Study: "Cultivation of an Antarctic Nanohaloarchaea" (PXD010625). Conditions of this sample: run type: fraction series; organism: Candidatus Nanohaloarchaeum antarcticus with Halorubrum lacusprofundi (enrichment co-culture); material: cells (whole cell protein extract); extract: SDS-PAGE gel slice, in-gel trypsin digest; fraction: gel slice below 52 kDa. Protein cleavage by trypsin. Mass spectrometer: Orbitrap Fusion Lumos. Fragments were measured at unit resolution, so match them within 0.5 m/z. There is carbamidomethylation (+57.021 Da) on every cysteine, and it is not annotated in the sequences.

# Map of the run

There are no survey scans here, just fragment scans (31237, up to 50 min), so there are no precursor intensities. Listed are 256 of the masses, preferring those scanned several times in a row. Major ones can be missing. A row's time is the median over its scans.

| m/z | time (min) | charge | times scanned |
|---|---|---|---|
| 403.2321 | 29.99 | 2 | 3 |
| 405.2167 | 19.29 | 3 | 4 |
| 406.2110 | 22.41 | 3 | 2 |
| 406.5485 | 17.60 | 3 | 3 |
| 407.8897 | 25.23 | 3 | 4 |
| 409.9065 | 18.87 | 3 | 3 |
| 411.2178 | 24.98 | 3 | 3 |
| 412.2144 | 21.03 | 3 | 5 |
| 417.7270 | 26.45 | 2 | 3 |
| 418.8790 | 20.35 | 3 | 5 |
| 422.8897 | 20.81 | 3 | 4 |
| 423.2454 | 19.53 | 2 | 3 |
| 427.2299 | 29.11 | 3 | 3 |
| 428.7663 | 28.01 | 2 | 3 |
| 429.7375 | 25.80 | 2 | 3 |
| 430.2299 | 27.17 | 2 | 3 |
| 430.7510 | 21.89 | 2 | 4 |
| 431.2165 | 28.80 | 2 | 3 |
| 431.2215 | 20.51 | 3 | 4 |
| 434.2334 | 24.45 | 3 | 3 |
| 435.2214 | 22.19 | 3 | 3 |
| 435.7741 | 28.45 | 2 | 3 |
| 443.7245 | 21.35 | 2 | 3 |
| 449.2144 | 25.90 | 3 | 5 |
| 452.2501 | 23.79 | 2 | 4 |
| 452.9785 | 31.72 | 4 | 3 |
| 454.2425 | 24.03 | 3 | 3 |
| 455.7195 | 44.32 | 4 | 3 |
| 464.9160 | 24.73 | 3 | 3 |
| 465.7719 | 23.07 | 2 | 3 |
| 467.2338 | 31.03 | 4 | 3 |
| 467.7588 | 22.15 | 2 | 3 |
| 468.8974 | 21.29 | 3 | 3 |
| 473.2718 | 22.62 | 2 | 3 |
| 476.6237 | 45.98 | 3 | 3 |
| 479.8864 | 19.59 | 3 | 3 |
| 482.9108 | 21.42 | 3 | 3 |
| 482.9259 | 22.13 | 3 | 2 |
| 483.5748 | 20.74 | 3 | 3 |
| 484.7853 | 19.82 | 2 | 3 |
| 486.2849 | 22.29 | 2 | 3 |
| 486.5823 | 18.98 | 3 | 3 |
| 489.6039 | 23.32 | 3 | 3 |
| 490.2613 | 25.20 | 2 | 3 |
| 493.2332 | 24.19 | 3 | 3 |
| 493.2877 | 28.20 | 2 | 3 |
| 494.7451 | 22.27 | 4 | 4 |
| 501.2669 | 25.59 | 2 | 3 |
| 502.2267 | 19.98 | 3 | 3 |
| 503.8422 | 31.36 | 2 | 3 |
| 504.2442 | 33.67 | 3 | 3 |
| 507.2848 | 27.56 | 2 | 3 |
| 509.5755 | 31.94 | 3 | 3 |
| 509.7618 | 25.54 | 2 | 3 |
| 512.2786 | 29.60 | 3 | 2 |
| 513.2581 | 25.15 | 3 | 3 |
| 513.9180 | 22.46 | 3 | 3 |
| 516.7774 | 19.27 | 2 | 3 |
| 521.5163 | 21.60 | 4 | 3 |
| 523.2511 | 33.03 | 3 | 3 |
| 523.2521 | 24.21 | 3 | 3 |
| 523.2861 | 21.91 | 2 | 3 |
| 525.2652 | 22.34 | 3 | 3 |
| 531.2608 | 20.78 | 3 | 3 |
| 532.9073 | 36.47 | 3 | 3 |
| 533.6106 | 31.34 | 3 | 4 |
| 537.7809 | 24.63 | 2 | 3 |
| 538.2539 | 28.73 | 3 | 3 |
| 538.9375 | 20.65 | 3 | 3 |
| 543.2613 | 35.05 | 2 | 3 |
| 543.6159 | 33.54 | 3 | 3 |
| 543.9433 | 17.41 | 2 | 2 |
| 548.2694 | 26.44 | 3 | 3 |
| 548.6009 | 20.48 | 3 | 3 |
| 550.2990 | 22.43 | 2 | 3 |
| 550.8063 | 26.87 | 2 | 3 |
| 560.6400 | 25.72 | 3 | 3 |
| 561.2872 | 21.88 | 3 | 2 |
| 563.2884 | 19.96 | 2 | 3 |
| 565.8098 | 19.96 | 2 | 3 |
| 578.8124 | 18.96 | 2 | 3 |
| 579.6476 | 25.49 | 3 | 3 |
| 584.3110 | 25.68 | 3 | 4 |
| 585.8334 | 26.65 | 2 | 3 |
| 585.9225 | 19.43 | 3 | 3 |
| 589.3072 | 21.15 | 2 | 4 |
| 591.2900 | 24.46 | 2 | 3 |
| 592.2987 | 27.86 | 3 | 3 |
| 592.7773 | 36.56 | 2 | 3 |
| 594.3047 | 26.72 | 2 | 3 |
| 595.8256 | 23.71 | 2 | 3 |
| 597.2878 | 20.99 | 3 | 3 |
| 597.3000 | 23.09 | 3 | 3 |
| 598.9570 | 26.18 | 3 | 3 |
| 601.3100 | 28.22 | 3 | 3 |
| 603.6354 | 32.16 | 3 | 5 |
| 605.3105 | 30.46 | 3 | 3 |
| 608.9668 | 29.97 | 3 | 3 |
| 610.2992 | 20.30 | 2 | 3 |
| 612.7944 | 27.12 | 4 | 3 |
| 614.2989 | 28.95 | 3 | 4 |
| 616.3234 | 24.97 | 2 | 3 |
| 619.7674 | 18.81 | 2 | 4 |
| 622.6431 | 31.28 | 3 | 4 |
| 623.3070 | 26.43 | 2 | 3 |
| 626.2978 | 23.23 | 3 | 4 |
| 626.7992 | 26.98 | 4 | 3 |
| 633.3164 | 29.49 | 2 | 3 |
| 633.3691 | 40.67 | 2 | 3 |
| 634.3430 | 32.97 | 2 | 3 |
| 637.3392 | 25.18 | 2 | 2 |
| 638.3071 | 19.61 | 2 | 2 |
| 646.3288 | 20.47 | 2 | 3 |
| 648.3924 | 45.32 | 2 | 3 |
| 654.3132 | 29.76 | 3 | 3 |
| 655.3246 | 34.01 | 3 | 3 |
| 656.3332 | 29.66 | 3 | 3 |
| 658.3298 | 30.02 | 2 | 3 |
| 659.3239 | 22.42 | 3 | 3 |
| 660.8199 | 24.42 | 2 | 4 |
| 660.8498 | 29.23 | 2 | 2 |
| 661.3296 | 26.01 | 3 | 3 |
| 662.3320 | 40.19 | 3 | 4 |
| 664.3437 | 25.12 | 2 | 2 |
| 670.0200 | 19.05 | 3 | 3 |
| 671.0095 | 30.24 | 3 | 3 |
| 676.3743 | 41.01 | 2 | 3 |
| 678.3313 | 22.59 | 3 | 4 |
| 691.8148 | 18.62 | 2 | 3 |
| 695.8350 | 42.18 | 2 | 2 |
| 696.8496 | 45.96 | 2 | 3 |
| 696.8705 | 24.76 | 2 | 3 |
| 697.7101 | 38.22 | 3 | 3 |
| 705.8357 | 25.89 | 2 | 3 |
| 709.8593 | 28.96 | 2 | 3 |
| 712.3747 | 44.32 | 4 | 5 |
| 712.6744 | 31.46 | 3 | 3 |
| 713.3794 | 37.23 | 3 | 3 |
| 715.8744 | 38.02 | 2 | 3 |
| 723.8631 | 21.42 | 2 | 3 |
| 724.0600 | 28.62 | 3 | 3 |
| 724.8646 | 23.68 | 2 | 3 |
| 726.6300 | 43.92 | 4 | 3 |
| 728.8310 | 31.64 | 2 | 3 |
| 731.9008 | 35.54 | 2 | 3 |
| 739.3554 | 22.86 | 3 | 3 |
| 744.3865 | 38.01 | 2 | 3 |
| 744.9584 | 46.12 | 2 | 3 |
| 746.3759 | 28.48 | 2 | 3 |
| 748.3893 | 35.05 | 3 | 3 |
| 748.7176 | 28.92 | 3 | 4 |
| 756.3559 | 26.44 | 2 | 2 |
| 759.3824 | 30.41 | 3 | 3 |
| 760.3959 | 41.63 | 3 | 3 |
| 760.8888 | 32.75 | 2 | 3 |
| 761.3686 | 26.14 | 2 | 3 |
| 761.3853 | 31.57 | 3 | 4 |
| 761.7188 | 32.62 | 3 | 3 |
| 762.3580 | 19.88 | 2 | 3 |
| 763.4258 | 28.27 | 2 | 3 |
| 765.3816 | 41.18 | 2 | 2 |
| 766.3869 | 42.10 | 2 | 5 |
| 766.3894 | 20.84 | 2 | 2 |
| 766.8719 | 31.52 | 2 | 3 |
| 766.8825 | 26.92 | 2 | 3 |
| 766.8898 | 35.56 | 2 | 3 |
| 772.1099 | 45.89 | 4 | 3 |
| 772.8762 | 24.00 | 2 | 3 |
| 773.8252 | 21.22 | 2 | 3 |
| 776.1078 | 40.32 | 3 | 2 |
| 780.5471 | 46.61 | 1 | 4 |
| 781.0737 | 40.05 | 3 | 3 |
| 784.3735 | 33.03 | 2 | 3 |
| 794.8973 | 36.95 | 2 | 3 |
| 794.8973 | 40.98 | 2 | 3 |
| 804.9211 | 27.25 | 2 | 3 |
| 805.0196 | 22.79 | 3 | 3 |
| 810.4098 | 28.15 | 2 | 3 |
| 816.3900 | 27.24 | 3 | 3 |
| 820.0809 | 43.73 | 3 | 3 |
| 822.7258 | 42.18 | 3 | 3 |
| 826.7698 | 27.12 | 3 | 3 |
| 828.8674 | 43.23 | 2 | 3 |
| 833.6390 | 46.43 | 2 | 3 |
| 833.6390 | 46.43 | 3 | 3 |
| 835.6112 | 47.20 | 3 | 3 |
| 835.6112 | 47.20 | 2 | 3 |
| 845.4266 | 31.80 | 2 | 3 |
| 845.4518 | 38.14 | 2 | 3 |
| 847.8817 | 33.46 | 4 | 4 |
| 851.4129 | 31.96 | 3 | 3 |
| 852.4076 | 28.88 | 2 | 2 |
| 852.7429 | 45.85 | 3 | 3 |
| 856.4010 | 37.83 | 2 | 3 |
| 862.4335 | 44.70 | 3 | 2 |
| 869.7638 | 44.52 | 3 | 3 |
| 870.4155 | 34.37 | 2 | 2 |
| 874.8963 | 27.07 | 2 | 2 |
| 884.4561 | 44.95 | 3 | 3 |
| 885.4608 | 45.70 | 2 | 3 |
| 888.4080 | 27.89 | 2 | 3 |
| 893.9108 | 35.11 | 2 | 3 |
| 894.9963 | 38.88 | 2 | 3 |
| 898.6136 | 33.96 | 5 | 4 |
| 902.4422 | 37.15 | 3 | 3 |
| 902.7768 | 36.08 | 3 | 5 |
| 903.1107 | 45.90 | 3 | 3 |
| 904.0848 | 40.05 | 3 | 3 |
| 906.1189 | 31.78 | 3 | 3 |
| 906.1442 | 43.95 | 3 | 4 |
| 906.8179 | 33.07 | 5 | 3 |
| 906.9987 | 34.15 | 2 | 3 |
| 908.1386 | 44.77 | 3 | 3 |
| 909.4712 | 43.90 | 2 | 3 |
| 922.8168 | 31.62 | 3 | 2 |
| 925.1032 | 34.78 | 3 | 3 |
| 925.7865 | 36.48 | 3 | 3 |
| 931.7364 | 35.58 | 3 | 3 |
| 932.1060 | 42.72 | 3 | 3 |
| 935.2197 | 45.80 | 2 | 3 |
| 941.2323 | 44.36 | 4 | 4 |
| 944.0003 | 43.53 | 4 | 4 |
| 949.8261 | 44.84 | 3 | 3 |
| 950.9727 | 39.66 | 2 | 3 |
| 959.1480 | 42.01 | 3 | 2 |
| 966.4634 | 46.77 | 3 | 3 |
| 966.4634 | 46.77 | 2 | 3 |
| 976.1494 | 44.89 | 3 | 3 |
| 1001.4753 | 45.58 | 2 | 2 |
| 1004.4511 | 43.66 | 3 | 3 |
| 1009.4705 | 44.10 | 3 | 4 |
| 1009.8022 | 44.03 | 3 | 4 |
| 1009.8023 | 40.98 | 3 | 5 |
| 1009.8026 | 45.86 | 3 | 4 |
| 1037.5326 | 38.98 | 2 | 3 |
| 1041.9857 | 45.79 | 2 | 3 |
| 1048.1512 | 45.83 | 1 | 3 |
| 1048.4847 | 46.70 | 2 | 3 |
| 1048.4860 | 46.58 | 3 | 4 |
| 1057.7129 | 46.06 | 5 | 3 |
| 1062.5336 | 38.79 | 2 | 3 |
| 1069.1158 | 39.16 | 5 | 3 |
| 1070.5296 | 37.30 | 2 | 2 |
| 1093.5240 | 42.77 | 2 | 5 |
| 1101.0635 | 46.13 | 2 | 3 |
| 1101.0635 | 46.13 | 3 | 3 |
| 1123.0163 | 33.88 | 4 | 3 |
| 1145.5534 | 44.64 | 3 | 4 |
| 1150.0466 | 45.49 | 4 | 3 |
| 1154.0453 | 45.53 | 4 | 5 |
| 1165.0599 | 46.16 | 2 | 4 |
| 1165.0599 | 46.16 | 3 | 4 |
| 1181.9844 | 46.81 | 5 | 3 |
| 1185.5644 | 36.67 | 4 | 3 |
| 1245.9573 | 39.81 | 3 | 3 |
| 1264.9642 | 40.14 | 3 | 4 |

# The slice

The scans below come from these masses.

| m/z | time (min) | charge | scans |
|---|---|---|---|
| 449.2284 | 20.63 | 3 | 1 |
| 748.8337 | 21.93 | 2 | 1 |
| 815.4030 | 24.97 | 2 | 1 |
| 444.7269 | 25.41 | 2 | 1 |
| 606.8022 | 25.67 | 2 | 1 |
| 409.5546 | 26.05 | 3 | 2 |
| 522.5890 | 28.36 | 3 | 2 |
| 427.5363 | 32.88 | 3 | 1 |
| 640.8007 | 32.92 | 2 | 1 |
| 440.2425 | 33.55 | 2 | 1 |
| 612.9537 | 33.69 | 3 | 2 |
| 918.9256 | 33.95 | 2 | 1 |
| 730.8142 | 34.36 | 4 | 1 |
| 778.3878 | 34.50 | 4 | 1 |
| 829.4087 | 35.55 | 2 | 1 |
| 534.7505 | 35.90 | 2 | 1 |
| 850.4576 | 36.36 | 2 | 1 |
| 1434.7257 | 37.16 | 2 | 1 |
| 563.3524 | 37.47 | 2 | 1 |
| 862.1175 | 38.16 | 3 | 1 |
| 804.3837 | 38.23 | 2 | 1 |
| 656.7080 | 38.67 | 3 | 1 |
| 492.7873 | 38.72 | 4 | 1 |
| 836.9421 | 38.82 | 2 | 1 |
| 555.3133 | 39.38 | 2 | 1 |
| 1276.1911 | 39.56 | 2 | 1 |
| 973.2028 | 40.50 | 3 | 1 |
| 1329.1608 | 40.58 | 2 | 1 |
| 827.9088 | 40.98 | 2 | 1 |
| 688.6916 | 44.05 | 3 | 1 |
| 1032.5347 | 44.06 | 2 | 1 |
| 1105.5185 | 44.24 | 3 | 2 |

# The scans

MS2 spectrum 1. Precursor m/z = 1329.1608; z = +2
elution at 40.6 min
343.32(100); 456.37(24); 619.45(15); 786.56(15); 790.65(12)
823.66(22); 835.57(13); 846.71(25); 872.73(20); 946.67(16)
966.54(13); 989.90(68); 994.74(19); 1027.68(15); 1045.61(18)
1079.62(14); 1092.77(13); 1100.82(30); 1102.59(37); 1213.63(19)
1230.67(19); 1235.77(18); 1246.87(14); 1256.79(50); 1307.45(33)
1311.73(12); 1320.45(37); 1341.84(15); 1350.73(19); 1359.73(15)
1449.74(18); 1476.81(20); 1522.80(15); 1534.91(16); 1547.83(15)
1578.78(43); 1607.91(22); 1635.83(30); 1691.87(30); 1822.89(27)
Fragment annotation: {"343.32": "y3", "989.90": "y18++", "1578.78": "y13 or b16", "1320.45": "prec-H2O++", "1307.45": "y11", "1691.87": "b17 or y14", "1822.89": "b18", "846.71": "y14++ or b17++", "456.37": "y4", "1350.73": "b14", "1449.74": "b15", "1235.77": "b13", "619.45": "y5", "1079.62": "y9 or b12", "835.57": "y7", "966.54": "y8 or b11"}
What it could be:
#1 TSTGFADGGATIRDVELMSEYLPVK - almost certain, 99%

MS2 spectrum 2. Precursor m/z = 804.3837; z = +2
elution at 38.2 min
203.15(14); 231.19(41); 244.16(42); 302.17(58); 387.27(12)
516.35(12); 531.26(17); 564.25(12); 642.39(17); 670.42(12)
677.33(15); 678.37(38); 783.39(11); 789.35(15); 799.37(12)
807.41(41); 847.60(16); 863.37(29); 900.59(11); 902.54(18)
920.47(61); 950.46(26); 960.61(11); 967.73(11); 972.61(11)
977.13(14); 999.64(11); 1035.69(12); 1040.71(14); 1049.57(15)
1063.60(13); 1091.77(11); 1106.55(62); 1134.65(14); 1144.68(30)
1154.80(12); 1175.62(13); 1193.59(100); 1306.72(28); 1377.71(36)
Fragment annotation: {"1193.59": "y10", "1106.55": "y9", "920.47": "y8", "302.17": "b3", "244.16": "y2", "231.19": "b2", "807.41": "y7", "678.37": "y6", "1377.71": "y12", "1306.72": "y11", "902.54": "a8 or y8-H2O", "531.26": "y5", "789.35": "y7-H2O", "1049.57": "a9", "203.15": "a2", "1134.65": "b10", "1175.62": "y10-H2O", "387.27": "a4", "670.42": "b6-H2O", "783.39": "b7-H2O"}
What it could be:
#1 TEALSWLEFGDDPK - almost certain, 99%

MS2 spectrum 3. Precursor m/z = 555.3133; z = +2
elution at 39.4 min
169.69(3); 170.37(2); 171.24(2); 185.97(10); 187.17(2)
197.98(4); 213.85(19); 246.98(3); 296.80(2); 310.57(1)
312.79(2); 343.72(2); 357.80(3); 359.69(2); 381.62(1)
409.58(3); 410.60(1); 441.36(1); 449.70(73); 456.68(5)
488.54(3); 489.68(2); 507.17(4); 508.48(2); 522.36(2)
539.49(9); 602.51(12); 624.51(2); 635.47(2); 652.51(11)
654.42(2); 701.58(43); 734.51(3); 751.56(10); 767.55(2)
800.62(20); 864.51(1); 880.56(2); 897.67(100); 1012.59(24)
Fragment annotation: {"897.67": "y8", "449.70": "y8++", "701.58": "y6", "1012.59": "y9", "800.62": "y7", "602.51": "y5", "751.56": "b7", "507.17": "y9++", "734.51": "b7-NH3", "488.54": "y4"}
What it could be:
#1 PDPVVNEIVK - almost certain, 99%

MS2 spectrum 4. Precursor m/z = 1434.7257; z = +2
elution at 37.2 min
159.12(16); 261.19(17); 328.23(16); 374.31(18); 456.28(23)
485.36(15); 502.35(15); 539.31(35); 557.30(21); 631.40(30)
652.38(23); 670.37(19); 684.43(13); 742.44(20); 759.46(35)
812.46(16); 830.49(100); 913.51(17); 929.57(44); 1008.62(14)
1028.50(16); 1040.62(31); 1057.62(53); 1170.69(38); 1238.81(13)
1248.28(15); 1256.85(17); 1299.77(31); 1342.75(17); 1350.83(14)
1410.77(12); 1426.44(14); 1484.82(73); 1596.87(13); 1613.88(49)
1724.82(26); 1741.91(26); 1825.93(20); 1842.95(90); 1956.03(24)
Fragment annotation: {"830.49": "y8", "1842.95": "y17", "1484.82": "y14", "1057.62": "y10", "1613.88": "y15", "929.57": "y9", "1170.69": "y11", "759.46": "y7", "1299.77": "y12", "1040.62": "y10-NH3", "631.40": "y6", "1724.82": "y16-NH3", "1741.91": "y16", "1956.03": "y18", "1825.93": "y17-NH3", "742.44": "y7-NH3", "374.31": "y4", "1256.85": "y23++", "261.19": "y3", "913.51": "b8", "159.12": "W immonium", "812.46": "b7", "485.36": "y5-NH3", "502.35": "y5", "1008.62": "b9-H2O", "684.43": "b6", "1596.87": "y15-NH3", "1238.81": "b11-NH3", "1410.77": "y13-NH3"}
What it could be:
#1 GIWPETQTITQEGQEIQVAQEQLGGK - almost certain, 99%

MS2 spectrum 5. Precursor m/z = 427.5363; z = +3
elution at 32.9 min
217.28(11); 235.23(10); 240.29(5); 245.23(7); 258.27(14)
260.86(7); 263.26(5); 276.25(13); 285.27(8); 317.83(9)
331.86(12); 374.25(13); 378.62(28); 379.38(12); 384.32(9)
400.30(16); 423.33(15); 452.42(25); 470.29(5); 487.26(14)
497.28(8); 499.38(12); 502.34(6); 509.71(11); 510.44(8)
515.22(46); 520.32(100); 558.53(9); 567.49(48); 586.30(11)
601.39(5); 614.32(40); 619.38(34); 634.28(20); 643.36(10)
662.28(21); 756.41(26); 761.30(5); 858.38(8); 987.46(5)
Fragment annotation: {"520.32": "y4", "567.49": "y9++", "619.38": "y5", "378.62": "y6++ or y9+++", "756.41": "y6", "452.42": "y7++", "662.28": "b5", "423.33": "y3", "258.27": "y2-H2O", "276.25": "y2", "331.86": "b5++", "509.71": "y8++", "235.23": "a2", "497.28": "a4", "858.38": "b7", "260.86": "y4++", "245.23": "b2-H2O", "502.34": "y4-H2O", "761.30": "b6", "987.46": "b8-H2O", "601.39": "y5-H2O"}
What it could be:
#1 FDDFHVPFEK - almost certain, 99%

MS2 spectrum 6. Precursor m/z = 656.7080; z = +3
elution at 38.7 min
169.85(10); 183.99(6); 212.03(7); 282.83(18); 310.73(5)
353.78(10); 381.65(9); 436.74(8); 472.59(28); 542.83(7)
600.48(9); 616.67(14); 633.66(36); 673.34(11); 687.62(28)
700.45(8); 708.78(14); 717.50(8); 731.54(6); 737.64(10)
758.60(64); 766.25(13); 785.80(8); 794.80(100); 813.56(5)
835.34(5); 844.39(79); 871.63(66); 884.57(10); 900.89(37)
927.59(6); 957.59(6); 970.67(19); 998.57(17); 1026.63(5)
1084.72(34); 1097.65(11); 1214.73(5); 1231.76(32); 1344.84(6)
Fragment annotation: {"794.80": "y15++", "844.39": "y16++", "871.63": "y8", "758.60": "y7", "900.89": "y17++", "1084.72": "y10", "1231.76": "y11", "687.62": "y6", "970.67": "y9", "998.57": "b10", "708.78": "y13++", "616.67": "y11++", "766.25": "y14++", "1097.65": "b11", "673.34": "y12++", "737.64": "b8", "884.57": "b9", "600.48": "y5", "785.80": "y15-H2O++", "436.74": "y8++", "542.83": "y10++", "1344.84": "y12", "1214.73": "y11-NH3"}
What it could be:
#1 APLVGDALFNVIASKPSIR - highly likely, 90%

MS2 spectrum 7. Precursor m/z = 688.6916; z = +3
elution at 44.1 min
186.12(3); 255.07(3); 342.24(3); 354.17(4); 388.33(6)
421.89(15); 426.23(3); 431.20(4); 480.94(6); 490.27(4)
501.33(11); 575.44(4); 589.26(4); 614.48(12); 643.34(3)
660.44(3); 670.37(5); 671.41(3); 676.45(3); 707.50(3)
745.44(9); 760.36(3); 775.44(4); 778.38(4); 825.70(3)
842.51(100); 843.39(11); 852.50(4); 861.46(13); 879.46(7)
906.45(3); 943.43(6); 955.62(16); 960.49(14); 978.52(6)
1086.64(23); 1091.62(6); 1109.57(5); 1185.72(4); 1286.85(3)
Fragment annotation: {"842.51": "y8", "1086.64": "y10", "955.62": "y9", "421.89": "y8++", "960.49": "b10-H2O", "861.46": "b9-H2O", "614.48": "y6", "843.39": "y8 isotope", "501.33": "y5", "745.44": "y7", "879.46": "b9", "480.94": "b10-H2O++", "388.33": "y4", "1091.62": "b11-H2O", "978.52": "b10", "1109.57": "b11", "1185.72": "y11", "778.38": "b8", "255.07": "b3-H2O", "1286.85": "y12", "760.36": "b8-H2O", "660.44": "b13++", "186.12": "b2"}
What it could be:
#1 NASVYGDATVMLPMLIAAAR - almost certain, 99%

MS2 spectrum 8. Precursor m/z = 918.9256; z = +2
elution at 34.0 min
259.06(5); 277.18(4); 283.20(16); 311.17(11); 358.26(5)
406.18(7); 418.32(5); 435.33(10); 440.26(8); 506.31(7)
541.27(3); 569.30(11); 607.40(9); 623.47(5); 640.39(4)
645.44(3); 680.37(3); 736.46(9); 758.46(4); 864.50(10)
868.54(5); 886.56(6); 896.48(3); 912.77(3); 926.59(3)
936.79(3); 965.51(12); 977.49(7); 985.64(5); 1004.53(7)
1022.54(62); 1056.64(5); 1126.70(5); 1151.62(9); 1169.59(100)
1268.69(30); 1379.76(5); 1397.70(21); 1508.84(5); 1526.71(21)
Fragment annotation: {"1169.59": "y10", "1022.54": "y9", "1268.69": "y11", "1397.70": "y12", "1526.71": "y13", "283.20": "a2", "965.51": "y8", "569.30": "b4", "311.17": "b2", "435.33": "y3", "864.50": "y7", "607.40": "y5", "736.46": "y6", "1151.62": "y10-H2O", "440.26": "b3", "506.31": "y4", "1004.53": "y9-H2O", "1508.84": "y13-H2O", "1379.76": "y12-H2O", "418.32": "y3-NH3", "640.39": "a5", "541.27": "a4"}
What it could be:
#1 YFEEVFGTQETAPYR - almost certain, 99%

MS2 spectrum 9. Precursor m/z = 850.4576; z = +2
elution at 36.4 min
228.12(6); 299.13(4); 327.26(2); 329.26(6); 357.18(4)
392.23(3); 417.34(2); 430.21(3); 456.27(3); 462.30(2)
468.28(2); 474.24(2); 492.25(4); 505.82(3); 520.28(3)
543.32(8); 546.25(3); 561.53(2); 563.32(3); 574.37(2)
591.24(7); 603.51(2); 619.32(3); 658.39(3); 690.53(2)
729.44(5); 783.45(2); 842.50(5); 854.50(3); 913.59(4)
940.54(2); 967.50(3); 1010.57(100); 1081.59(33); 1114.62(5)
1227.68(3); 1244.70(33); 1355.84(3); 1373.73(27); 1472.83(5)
Fragment annotation: {"1010.57": "y10", "1244.70": "y12", "1081.59": "y11", "1373.73": "y13", "543.32": "y5", "591.24": "a6", "228.12": "b3", "329.26": "y3", "1472.83": "y14", "842.50": "y8", "729.44": "y7", "913.59": "y9", "1227.68": "y12-NH3", "505.82": "y10++", "658.39": "y6", "1355.84": "y13-H2O", "430.21": "y4", "619.32": "b6", "456.27": "b5", "327.26": "b4"}
What it could be:
#1 GAVVEYAPALADLTPGR - almost certain, 99%

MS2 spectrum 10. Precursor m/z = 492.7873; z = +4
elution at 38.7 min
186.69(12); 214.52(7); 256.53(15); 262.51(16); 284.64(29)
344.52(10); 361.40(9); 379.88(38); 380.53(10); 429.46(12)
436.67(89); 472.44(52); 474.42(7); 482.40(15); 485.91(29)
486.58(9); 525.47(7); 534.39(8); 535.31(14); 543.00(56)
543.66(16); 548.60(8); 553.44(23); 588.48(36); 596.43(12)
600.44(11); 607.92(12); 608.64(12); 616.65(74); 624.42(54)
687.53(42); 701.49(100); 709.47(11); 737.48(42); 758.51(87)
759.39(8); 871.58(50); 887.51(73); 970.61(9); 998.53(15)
The same neutral mass as scan 6, at another charge and at about the same time. Recurring here: scan 6's b10, y5, y6, y7, y8, y9, y10++ and y11++.
Fragment annotation: {"758.51": "y7", "616.65": "y11++", "543.00": "y10++", "624.42": "b7", "472.44": "y4", "871.58": "y8", "687.53": "y6", "737.48": "b8", "379.88": "y7++", "485.91": "y9++", "553.44": "b6", "998.53": "b10", "535.31": "b6-H2O", "596.43": "a7", "709.47": "a8", "600.44": "y5", "344.52": "y6++", "970.61": "y9", "759.39": "y7 isotope", "525.47": "a6"}
What it could be:
#1 APLVGDALFNVIASKPSIR - almost certain, 99%

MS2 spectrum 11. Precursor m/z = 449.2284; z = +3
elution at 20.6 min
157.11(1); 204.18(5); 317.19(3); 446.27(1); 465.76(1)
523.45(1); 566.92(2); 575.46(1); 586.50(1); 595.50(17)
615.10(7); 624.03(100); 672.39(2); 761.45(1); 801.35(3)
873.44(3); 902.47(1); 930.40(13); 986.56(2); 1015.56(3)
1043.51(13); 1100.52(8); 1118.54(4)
Fragment annotation: {"624.03": "y12++", "595.50": "y11++", "204.18": "y2", "317.19": "y3", "566.92": "y10++", "446.27": "y4", "761.45": "y7", "157.11": "b2"}
What it could be:
#1 VGGSQRGEEELGK - almost certain, 99%

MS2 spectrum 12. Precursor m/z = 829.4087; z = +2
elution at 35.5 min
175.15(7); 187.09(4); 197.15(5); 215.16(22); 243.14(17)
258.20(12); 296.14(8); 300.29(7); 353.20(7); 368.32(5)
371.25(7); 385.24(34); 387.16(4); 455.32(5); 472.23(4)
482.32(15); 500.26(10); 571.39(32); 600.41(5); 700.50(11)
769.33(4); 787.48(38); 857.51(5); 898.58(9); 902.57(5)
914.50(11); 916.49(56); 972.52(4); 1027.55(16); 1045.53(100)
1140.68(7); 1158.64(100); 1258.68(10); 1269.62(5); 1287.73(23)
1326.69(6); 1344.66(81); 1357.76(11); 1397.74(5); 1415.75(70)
Fragment annotation: {"1045.53": "y8", "1158.64": "y9", "1344.66": "y11", "1415.75": "y12", "916.49": "y7", "787.48": "y6", "385.24": "y3", "571.39": "y4", "1287.73": "y10", "215.16": "a2", "243.14": "b2", "1027.55": "y8-H2O", "482.32": "b5-H2O", "700.50": "y5", "500.26": "b5", "898.58": "y7-H2O", "296.14": "b3-H2O", "1140.68": "y9-H2O", "175.15": "y1", "371.25": "b4", "353.20": "b4-H2O", "1326.69": "y11-H2O", "1269.62": "y10-H2O", "1397.74": "y12-H2O", "368.32": "y3-NH3", "472.23": "a5", "769.33": "y6-H2O"}
What it could be:
#1 ELAGELEESEWPIR - almost certain, 99%

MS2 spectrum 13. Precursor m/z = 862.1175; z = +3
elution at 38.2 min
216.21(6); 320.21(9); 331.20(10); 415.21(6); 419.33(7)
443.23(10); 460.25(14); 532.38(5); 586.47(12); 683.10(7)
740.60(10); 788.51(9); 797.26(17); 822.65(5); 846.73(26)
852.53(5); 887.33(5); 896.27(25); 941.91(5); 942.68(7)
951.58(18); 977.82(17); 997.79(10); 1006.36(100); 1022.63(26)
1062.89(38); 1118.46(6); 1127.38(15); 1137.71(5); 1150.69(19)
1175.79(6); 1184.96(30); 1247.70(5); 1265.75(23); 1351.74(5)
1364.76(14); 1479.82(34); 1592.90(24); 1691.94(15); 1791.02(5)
Fragment annotation: {"1006.36": "y18++", "1062.89": "y19++", "1479.82": "y13", "1184.96": "y21++", "1022.63": "y9", "846.73": "y15++", "896.27": "y16++", "1592.90": "y14", "1265.75": "y11", "1150.69": "y10", "951.58": "y8", "977.82": "y17++", "797.26": "y14++", "1691.94": "y15", "1127.38": "y20++", "460.25": "b4", "1364.76": "y12", "586.47": "y5", "740.60": "y13++", "997.79": "y18-NH3++", "331.20": "b3", "443.23": "b4-NH3", "788.51": "y7", "683.10": "y12++", "216.21": "b2", "1175.79": "y21-H2O++", "1247.70": "y11-H2O", "941.91": "b17++", "1791.02": "y16"}
What it could be:
#1 TNDEIGYVVIDVDKAYSDVALRK isolated at M+1 - almost certain, 99%

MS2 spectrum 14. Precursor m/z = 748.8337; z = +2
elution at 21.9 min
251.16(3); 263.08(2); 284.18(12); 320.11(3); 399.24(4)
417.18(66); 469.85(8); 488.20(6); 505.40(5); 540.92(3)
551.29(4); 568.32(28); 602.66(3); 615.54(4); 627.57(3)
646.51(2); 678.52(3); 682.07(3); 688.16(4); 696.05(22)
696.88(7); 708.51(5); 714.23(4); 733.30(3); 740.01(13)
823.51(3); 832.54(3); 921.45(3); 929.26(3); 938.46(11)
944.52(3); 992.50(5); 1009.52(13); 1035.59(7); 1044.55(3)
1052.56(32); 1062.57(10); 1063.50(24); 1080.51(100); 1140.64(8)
Fragment annotation: {"1080.51": "b11", "417.18": "y4", "1052.56": "a11", "568.32": "b5", "1063.50": "b11-NH3", "740.01": "prec-H2O++", "1009.52": "b10", "938.46": "b9", "1062.57": "b11-H2O", "469.85": "b9++", "488.20": "y5", "992.50": "b10-NH3", "399.24": "y4-H2O", "551.29": "b5-NH3", "921.45": "b9-NH3", "929.26": "y10", "1044.55": "y11", "320.11": "y3", "823.51": "b8", "263.08": "y2"}
What it could be:
#1 QRPADPSADAAPGED - almost certain, 99%

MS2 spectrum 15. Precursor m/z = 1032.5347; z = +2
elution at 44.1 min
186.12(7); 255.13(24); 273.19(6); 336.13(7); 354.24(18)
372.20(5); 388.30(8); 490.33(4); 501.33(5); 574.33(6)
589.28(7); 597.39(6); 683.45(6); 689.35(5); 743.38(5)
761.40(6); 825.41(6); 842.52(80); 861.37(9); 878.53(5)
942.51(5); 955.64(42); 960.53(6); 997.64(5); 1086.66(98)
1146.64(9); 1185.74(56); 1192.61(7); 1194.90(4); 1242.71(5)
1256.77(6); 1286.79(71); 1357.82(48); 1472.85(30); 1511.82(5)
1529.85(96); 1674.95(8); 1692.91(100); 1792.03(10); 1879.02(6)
Same neutral mass as scan 7, in a different charge state and at about the same time. Recurring here: that scan's b2, y4, y5, y8, y9, y10, y11 and y12.
Fragment annotation: {"1692.91": "y16", "1086.66": "y10", "1529.85": "y15", "842.52": "y8", "1286.79": "y12", "1185.74": "y11", "1357.82": "y13", "955.64": "y9", "1472.85": "y14", "255.13": "b3-H2O", "354.24": "b4-H2O", "1792.03": "y17", "861.37": "b9-H2O", "1674.95": "y16-H2O", "388.30": "y4", "186.12": "b2", "574.33": "b6-H2O", "825.41": "y8-NH3", "273.19": "b3", "960.53": "b10-H2O", "597.39": "y6-NH3", "1879.02": "y18", "761.40": "b8-NH3", "1511.82": "y15-H2O", "501.33": "y5", "689.35": "b7-H2O", "372.20": "b4"}
What it could be:
#1 NASVYGDATVMLPMLIAAAR - almost certain, 99%

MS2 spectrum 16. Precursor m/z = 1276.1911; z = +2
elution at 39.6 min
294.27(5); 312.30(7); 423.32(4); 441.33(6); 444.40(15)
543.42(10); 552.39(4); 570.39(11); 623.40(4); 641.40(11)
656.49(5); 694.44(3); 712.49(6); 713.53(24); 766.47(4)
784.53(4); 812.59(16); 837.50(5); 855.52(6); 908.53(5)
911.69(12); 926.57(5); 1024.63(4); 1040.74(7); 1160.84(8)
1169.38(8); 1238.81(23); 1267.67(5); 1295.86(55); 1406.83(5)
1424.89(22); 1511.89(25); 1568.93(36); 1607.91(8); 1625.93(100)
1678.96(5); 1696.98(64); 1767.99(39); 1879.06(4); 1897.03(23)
Fragment annotation: {"1625.93": "y17", "1696.98": "y18", "1295.86": "y13", "1767.99": "y19", "1568.93": "y16", "1511.89": "y15", "713.53": "y7", "1238.81": "y12", "1897.03": "y20", "1424.89": "y14", "812.59": "y8", "444.40": "y4", "911.69": "y9", "543.42": "y5", "1169.38": "y24++", "1607.91": "y17-H2O", "1040.74": "y10", "312.30": "b3", "855.52": "b8", "908.53": "b9-H2O", "1406.83": "y14-H2O", "294.27": "b3-H2O", "837.50": "b8-H2O", "1678.96": "y18-H2O", "656.49": "y6", "926.57": "b9", "1879.06": "y20-H2O", "766.47": "b7-H2O", "784.53": "b7"}
What it could be:
#1 LTPLTEEAAGGSEGPTEVVGLVGVIR - highly likely, 90%

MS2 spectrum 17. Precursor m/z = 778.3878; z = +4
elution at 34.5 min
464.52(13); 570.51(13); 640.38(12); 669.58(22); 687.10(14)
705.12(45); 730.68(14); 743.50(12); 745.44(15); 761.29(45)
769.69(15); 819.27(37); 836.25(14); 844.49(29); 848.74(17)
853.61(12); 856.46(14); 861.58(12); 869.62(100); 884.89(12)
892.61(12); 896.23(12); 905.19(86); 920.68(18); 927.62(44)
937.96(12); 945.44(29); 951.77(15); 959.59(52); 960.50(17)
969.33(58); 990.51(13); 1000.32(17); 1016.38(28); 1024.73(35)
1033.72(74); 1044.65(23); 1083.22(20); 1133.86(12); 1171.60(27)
Fragment annotation: {"869.62": "y15++", "905.19": "y16++", "1033.72": "y18++", "969.33": "y17++", "705.12": "y12++", "927.62": "b9-H2O or y25+++", "819.27": "y14++", "1024.73": "y18-H2O++", "844.49": "b8", "1044.65": "b10", "669.58": "y11++", "1083.22": "y19++", "745.44": "b7", "687.10": "b13++", "896.23": "y16-H2O++", "1133.86": "y20++", "884.89": "y24+++"}
What it could be:
#1 KAEETGEVTVEQATDIATGVENRYIETR isolated at M+1 - almost certain, 98%

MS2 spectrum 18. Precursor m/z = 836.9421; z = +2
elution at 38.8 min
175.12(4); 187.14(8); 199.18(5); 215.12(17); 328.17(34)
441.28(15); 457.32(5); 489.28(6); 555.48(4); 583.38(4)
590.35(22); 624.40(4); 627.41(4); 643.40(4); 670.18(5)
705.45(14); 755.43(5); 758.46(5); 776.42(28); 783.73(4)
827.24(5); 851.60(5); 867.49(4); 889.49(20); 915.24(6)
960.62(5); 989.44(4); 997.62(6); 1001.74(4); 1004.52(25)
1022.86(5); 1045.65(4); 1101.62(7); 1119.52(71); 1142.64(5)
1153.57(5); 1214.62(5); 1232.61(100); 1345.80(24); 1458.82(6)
Fragment annotation: {"1232.61": "y12", "1119.52": "y11", "328.17": "b3", "776.42": "y8", "1004.52": "y10", "1345.80": "y13", "590.35": "y6", "889.49": "y9", "215.12": "b2", "441.28": "b4", "705.45": "y7", "187.14": "a2", "1101.62": "y11-H2O", "1458.82": "y14", "489.28": "y5", "758.46": "y8-H2O", "1214.62": "y12-H2O", "175.12": "y1"}
What it could be:
#1 DVLIIDDIADTGGSIR - almost certain, 99%

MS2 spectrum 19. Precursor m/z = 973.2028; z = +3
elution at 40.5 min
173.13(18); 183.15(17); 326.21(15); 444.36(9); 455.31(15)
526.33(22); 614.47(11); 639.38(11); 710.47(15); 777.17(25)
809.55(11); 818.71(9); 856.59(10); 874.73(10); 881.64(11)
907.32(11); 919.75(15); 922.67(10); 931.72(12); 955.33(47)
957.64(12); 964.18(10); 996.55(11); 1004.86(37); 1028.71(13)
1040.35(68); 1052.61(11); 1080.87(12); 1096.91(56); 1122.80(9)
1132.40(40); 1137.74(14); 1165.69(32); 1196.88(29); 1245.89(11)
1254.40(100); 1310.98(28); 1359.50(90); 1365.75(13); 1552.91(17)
Fragment annotation: {"1254.40": "y24++", "1359.50": "y26++", "1040.35": "y20++", "1096.91": "y21++", "955.33": "y18++", "1132.40": "y22++", "1004.86": "y19++", "1196.88": "y23++", "1310.98": "y25++", "777.17": "y15++", "526.33": "b5", "173.13": "a2", "1552.91": "y15", "183.15": "b2-H2O", "919.75": "y17++", "1365.75": "b13", "1028.71": "y10", "957.64": "y9", "1052.61": "a11", "614.47": "y6", "856.59": "y8", "444.36": "y4"}
What it could be:
#1 TVPIDEALAVAREPPTNDATLEGLLLAK - almost certain, 99%

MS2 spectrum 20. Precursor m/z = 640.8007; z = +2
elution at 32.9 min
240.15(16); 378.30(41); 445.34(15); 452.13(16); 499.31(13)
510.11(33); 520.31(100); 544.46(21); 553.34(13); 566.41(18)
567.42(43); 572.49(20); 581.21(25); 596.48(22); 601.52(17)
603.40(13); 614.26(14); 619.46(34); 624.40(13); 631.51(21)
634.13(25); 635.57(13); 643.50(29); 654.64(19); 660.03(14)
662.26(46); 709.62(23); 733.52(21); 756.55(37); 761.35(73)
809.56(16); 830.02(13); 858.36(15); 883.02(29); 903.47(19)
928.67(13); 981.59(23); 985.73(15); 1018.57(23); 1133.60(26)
The same neutral mass as scan 5, at another charge and at about the same time. The peaks in common include that scan's b5, b6, b7, y4, y5, y6, y8++ and y9++.
Fragment annotation: {"520.31": "y4", "761.35": "b6", "662.26": "b5", "567.42": "y9++", "378.30": "b3", "756.55": "y6", "619.46": "y5", "510.11": "y8++", "1133.60": "y9", "1018.57": "y8", "903.47": "y7", "858.36": "b7"}
What it could be:
#1 FDDFHVPFEK - almost certain, 99%

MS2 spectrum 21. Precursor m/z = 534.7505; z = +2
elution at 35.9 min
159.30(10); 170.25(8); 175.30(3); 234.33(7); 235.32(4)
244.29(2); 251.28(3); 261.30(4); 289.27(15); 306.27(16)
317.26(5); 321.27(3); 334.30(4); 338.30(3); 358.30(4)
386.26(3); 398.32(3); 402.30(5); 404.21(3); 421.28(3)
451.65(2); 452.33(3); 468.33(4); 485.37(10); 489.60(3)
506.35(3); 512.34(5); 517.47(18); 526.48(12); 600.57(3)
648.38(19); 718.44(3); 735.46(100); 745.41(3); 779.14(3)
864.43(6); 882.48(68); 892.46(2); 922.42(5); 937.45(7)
Fragment annotation: {"735.46": "y5", "882.48": "y6", "648.38": "y4", "306.27": "a2", "485.37": "y3", "864.43": "y6-H2O", "317.26": "b2-NH3", "468.33": "y3-NH3", "334.30": "b2", "421.28": "b3", "175.30": "y1", "338.30": "y2", "718.44": "y5-NH3", "321.27": "y2-NH3", "404.21": "b3-NH3"}
What it could be:
#1 WFSYFYR - almost certain, 99%

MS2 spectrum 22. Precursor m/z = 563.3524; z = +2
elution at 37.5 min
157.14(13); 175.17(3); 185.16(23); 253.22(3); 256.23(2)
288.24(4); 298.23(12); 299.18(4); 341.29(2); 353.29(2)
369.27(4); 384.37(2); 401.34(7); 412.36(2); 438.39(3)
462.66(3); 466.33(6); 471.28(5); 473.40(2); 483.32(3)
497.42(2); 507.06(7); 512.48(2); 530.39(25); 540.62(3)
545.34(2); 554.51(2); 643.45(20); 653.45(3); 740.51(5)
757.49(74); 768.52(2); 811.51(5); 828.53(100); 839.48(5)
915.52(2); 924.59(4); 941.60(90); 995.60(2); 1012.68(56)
Fragment annotation: {"828.53": "y7", "941.60": "y8", "757.49": "y6", "1012.68": "y9", "530.39": "y4", "185.16": "b2", "643.45": "y5", "157.14": "a2 or y1-H2O", "298.23": "b3", "401.34": "y3", "507.06": "y9++", "466.33": "b5-NH3", "811.51": "y7-NH3", "471.28": "y8++", "740.51": "y6-NH3", "924.59": "y8-NH3", "369.27": "b4", "288.24": "y2", "175.17": "y1", "483.32": "b5", "995.60": "y9-NH3", "554.51": "prec-H2O++", "341.29": "a4", "384.37": "y3-NH3"}
What it could be:
#1 IALANLEILR - almost certain, 99%

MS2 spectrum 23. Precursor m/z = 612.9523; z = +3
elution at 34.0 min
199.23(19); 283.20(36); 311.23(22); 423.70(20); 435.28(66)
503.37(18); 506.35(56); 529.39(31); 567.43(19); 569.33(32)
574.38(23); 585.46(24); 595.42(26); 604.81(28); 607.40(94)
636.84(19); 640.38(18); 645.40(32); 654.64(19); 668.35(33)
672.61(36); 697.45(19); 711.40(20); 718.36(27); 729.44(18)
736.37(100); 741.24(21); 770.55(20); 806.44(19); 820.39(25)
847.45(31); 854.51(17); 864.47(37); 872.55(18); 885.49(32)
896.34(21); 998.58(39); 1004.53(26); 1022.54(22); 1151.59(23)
Same neutral mass as scan 8, at another charge and at about the same time. The peaks in common include that scan's b2, b4, y3, y4, y5, y6, y7 and y9.
Fragment annotation: {"736.37": "y6", "607.40": "y5", "435.28": "y3", "506.35": "y4", "864.47": "y7", "283.20": "a2", "668.35": "b5", "569.33": "b4", "718.36": "y6-H2O", "1004.53": "y9-H2O", "585.46": "y10++", "1151.59": "y10-H2O", "311.23": "b2", "1022.54": "y9", "640.38": "a5", "872.55": "b7"}
What it could be:
#1 YFEEVFGTQETAPYR - almost certain, 99%

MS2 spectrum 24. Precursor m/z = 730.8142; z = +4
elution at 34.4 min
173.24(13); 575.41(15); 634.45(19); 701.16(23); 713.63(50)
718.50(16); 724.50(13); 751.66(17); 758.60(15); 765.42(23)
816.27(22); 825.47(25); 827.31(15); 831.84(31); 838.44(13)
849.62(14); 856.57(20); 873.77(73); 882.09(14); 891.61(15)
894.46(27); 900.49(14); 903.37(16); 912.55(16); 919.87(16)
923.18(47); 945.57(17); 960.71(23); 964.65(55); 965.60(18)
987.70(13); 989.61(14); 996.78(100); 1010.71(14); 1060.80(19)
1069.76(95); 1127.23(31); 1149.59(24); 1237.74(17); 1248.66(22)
Fragment annotation: {"1069.76": "y18++", "964.65": "y16++", "713.63": "y18+++", "1127.23": "y19++", "894.46": "y7", "825.47": "y21+++", "765.42": "y6", "634.45": "y5", "882.09": "y15-H2O++"}
What it could be:
#1 GEGGFGYDPIFEHDGETFAEMDTDRK - highly likely, 90%

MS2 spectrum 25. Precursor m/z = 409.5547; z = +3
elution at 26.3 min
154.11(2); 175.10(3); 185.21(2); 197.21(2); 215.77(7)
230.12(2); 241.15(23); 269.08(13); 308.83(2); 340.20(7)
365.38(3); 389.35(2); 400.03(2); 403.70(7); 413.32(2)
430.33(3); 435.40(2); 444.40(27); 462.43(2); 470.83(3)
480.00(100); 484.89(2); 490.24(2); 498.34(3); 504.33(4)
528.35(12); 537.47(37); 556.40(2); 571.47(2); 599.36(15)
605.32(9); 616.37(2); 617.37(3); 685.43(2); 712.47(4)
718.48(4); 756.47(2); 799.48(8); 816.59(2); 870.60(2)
Fragment annotation: none
What it could be: no reliable match

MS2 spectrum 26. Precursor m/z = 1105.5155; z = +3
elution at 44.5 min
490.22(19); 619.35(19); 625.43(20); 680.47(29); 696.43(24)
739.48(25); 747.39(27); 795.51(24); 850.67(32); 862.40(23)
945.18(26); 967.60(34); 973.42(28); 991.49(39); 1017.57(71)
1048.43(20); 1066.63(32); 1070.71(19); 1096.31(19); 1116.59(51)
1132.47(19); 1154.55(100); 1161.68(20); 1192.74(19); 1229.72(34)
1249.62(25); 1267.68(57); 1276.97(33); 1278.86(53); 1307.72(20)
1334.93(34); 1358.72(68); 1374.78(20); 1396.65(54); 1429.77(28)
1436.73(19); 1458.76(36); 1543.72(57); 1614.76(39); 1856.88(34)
Fragment annotation: {"1154.55": "y9", "1017.57": "b9", "1358.72": "b12", "1267.68": "y10", "1543.72": "y12", "1396.65": "y11", "1116.59": "b10", "991.49": "y8", "1614.76": "y13", "1856.88": "y16", "1229.72": "b11", "850.67": "b16++", "973.42": "y8-H2O", "1429.77": "a13", "747.39": "y6", "1249.62": "y10-H2O", "862.40": "y7", "1374.78": "y25-H2O++", "490.22": "y3", "619.35": "b5"}
What it could be:
#1 VREYAPDADVLEVGNAAFEIYEDAADEWR isolated at M+1 - almost certain, 99%

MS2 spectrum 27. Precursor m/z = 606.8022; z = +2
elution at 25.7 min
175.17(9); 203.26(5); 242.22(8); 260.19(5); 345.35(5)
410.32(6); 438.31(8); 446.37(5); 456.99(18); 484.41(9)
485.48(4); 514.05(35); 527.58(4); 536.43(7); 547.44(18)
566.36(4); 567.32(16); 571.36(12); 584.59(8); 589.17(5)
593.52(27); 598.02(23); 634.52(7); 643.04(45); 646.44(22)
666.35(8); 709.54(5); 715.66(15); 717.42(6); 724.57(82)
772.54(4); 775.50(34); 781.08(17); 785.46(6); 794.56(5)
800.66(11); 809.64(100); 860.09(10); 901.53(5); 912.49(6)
Fragment annotation: {"514.05": "y10++", "775.50": "y7", "598.02": "prec-H2O++", "646.44": "y6", "456.99": "y8++", "547.44": "y5", "567.32": "b6", "571.36": "y11++", "175.17": "y1", "666.35": "b7", "438.31": "b5", "410.32": "a5", "912.49": "y8", "446.37": "y4"}
What it could be:
#1 ADGGHEVTALSR - almost certain, 99%

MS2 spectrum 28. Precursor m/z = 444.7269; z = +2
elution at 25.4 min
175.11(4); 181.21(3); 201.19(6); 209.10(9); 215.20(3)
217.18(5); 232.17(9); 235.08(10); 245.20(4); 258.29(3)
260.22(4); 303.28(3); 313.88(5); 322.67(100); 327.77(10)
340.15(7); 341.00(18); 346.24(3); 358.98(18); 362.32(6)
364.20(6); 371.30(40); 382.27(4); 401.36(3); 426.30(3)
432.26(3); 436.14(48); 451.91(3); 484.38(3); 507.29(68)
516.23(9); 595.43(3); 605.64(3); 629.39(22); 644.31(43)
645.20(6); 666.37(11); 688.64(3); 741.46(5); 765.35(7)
Fragment annotation: {"322.67": "y6++", "507.29": "y5", "644.31": "y6", "371.30": "y7++", "629.39": "a6", "232.17": "y2", "364.20": "b3-H2O", "645.20": "y6 isotope", "217.18": "a2", "741.46": "y7", "382.27": "b3", "245.20": "b2", "175.11": "y1", "215.20": "y2-NH3"}
What it could be:
#1 FPHAGFGR - highly likely, 95%

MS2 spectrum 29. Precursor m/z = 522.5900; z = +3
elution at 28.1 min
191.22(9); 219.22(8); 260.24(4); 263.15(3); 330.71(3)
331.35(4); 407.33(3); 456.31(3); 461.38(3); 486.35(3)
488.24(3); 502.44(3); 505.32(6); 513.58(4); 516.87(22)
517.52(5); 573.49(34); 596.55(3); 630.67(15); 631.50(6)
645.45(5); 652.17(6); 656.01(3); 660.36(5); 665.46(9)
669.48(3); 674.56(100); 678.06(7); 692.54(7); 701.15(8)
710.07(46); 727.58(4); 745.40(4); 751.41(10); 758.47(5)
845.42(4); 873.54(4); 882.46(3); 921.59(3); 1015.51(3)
Fragment annotation: {"674.56": "y12++", "710.07": "y13++", "573.49": "y10++", "630.67": "y11++", "665.46": "y12-H2O++", "191.22": "a2", "219.22": "b2", "660.36": "y5", "758.47": "y6-NH3", "331.35": "y2", "488.24": "y8++", "330.71": "y5++"}
What it could be:
#1 FASDLGLSDEAERR - almost certain, 99%

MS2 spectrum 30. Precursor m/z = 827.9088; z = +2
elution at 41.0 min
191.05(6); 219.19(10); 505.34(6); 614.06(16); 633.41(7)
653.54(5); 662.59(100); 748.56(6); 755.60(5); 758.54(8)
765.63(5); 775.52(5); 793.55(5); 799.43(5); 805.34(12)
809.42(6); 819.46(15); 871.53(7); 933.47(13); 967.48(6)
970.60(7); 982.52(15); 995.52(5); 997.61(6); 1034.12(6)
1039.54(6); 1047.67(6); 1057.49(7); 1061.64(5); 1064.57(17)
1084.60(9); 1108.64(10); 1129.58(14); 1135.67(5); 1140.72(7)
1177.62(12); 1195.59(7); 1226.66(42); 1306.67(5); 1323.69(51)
Fragment annotation: {"662.59": "y10++", "1323.69": "y10", "1226.66": "y9", "614.06": "y9++", "819.46": "y6", "982.52": "y7", "1129.58": "y8", "1108.64": "a9", "219.19": "b2", "633.41": "y5", "191.05": "a2", "1306.67": "y10-NH3"}
What it could be:
#1 SMLPPFYWNQMLK - almost certain, 98%

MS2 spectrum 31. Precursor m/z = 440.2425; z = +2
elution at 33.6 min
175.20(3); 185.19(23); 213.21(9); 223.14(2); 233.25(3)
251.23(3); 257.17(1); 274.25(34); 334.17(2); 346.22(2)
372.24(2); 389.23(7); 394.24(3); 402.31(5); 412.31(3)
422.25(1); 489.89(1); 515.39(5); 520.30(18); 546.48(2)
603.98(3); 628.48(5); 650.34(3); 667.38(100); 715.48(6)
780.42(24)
Fragment annotation: {"667.38": "y5", "274.25": "y2", "780.42": "y6", "185.19": "a2", "520.30": "y4", "213.21": "b2", "389.23": "y3", "650.34": "y5-NH3", "175.20": "y1", "372.24": "y3-NH3", "257.17": "y2-NH3"}
What it could be:
#1 VLFMDVR - almost certain, 99%

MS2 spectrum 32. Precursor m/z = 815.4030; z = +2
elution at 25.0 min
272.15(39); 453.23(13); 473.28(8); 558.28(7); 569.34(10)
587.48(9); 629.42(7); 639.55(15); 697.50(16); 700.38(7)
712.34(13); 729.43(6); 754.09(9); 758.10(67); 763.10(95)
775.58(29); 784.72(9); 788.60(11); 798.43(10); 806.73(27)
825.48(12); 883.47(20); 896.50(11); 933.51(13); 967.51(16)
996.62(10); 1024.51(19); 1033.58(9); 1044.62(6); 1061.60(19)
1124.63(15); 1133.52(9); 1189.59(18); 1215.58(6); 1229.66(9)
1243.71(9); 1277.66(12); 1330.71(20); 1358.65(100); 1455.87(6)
Fragment annotation: {"1358.65": "b13", "758.10": "y14++", "272.15": "y2", "806.73": "prec-H2O++", "883.47": "y9", "1330.71": "a13", "1061.60": "b10", "697.50": "y7", "1124.63": "y11", "933.51": "b8", "569.34": "y5", "996.62": "y10", "1229.66": "b12", "1033.58": "a10", "729.43": "b6-H2O", "1455.87": "b14", "1044.62": "b10-NH3"}
What it could be:
#1 DAYRQIGEGAPAEPR - almost certain, 99%

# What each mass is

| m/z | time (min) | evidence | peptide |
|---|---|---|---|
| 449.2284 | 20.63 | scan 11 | VGGSQRGEEELGK |
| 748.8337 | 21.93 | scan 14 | QRPADPSADAAPGED |
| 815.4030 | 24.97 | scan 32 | DAYRQIGEGAPAEPR |
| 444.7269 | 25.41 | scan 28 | FPHAGFGR |
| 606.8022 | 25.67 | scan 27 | ADGGHEVTALSR |
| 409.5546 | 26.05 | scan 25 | unlabelled |
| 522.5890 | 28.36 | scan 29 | FASDLGLSDEAERR |
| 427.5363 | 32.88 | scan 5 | FDDFHVPFEK |
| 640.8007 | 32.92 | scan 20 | FDDFHVPFEK |
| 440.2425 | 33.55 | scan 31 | VLFMDVR |
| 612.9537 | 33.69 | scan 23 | YFEEVFGTQETAPYR |
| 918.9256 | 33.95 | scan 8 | YFEEVFGTQETAPYR |
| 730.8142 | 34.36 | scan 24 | GEGGFGYDPIFEHDGETFAEMDTDRK |
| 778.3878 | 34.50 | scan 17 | KAEETGEVTVEQATDIATGVENRYIETR isolated at M+1 |
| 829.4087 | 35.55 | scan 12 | ELAGELEESEWPIR |
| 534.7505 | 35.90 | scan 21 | WFSYFYR |
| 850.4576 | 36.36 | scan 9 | GAVVEYAPALADLTPGR |
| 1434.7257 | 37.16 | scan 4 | GIWPETQTITQEGQEIQVAQEQLGGK |
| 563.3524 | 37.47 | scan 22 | IALANLEILR |
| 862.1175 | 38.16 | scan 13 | TNDEIGYVVIDVDKAYSDVALRK isolated at M+1 |
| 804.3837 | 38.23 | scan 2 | TEALSWLEFGDDPK |
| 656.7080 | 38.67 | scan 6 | APLVGDALFNVIASKPSIR |
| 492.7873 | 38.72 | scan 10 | APLVGDALFNVIASKPSIR |
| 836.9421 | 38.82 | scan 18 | DVLIIDDIADTGGSIR |
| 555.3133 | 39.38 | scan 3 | PDPVVNEIVK |
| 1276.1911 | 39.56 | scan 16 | LTPLTEEAAGGSEGPTEVVGLVGVIR |
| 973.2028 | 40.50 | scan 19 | TVPIDEALAVAREPPTNDATLEGLLLAK |
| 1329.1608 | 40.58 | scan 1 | TSTGFADGGATIRDVELMSEYLPVK |
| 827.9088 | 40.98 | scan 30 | SMLPPFYWNQMLK |
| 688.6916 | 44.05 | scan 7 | NASVYGDATVMLPMLIAAAR |
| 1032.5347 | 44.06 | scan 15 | NASVYGDATVMLPMLIAAAR |
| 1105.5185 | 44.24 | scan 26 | VREYAPDADVLEVGNAAFEIYEDAADEWR isolated at M+1 |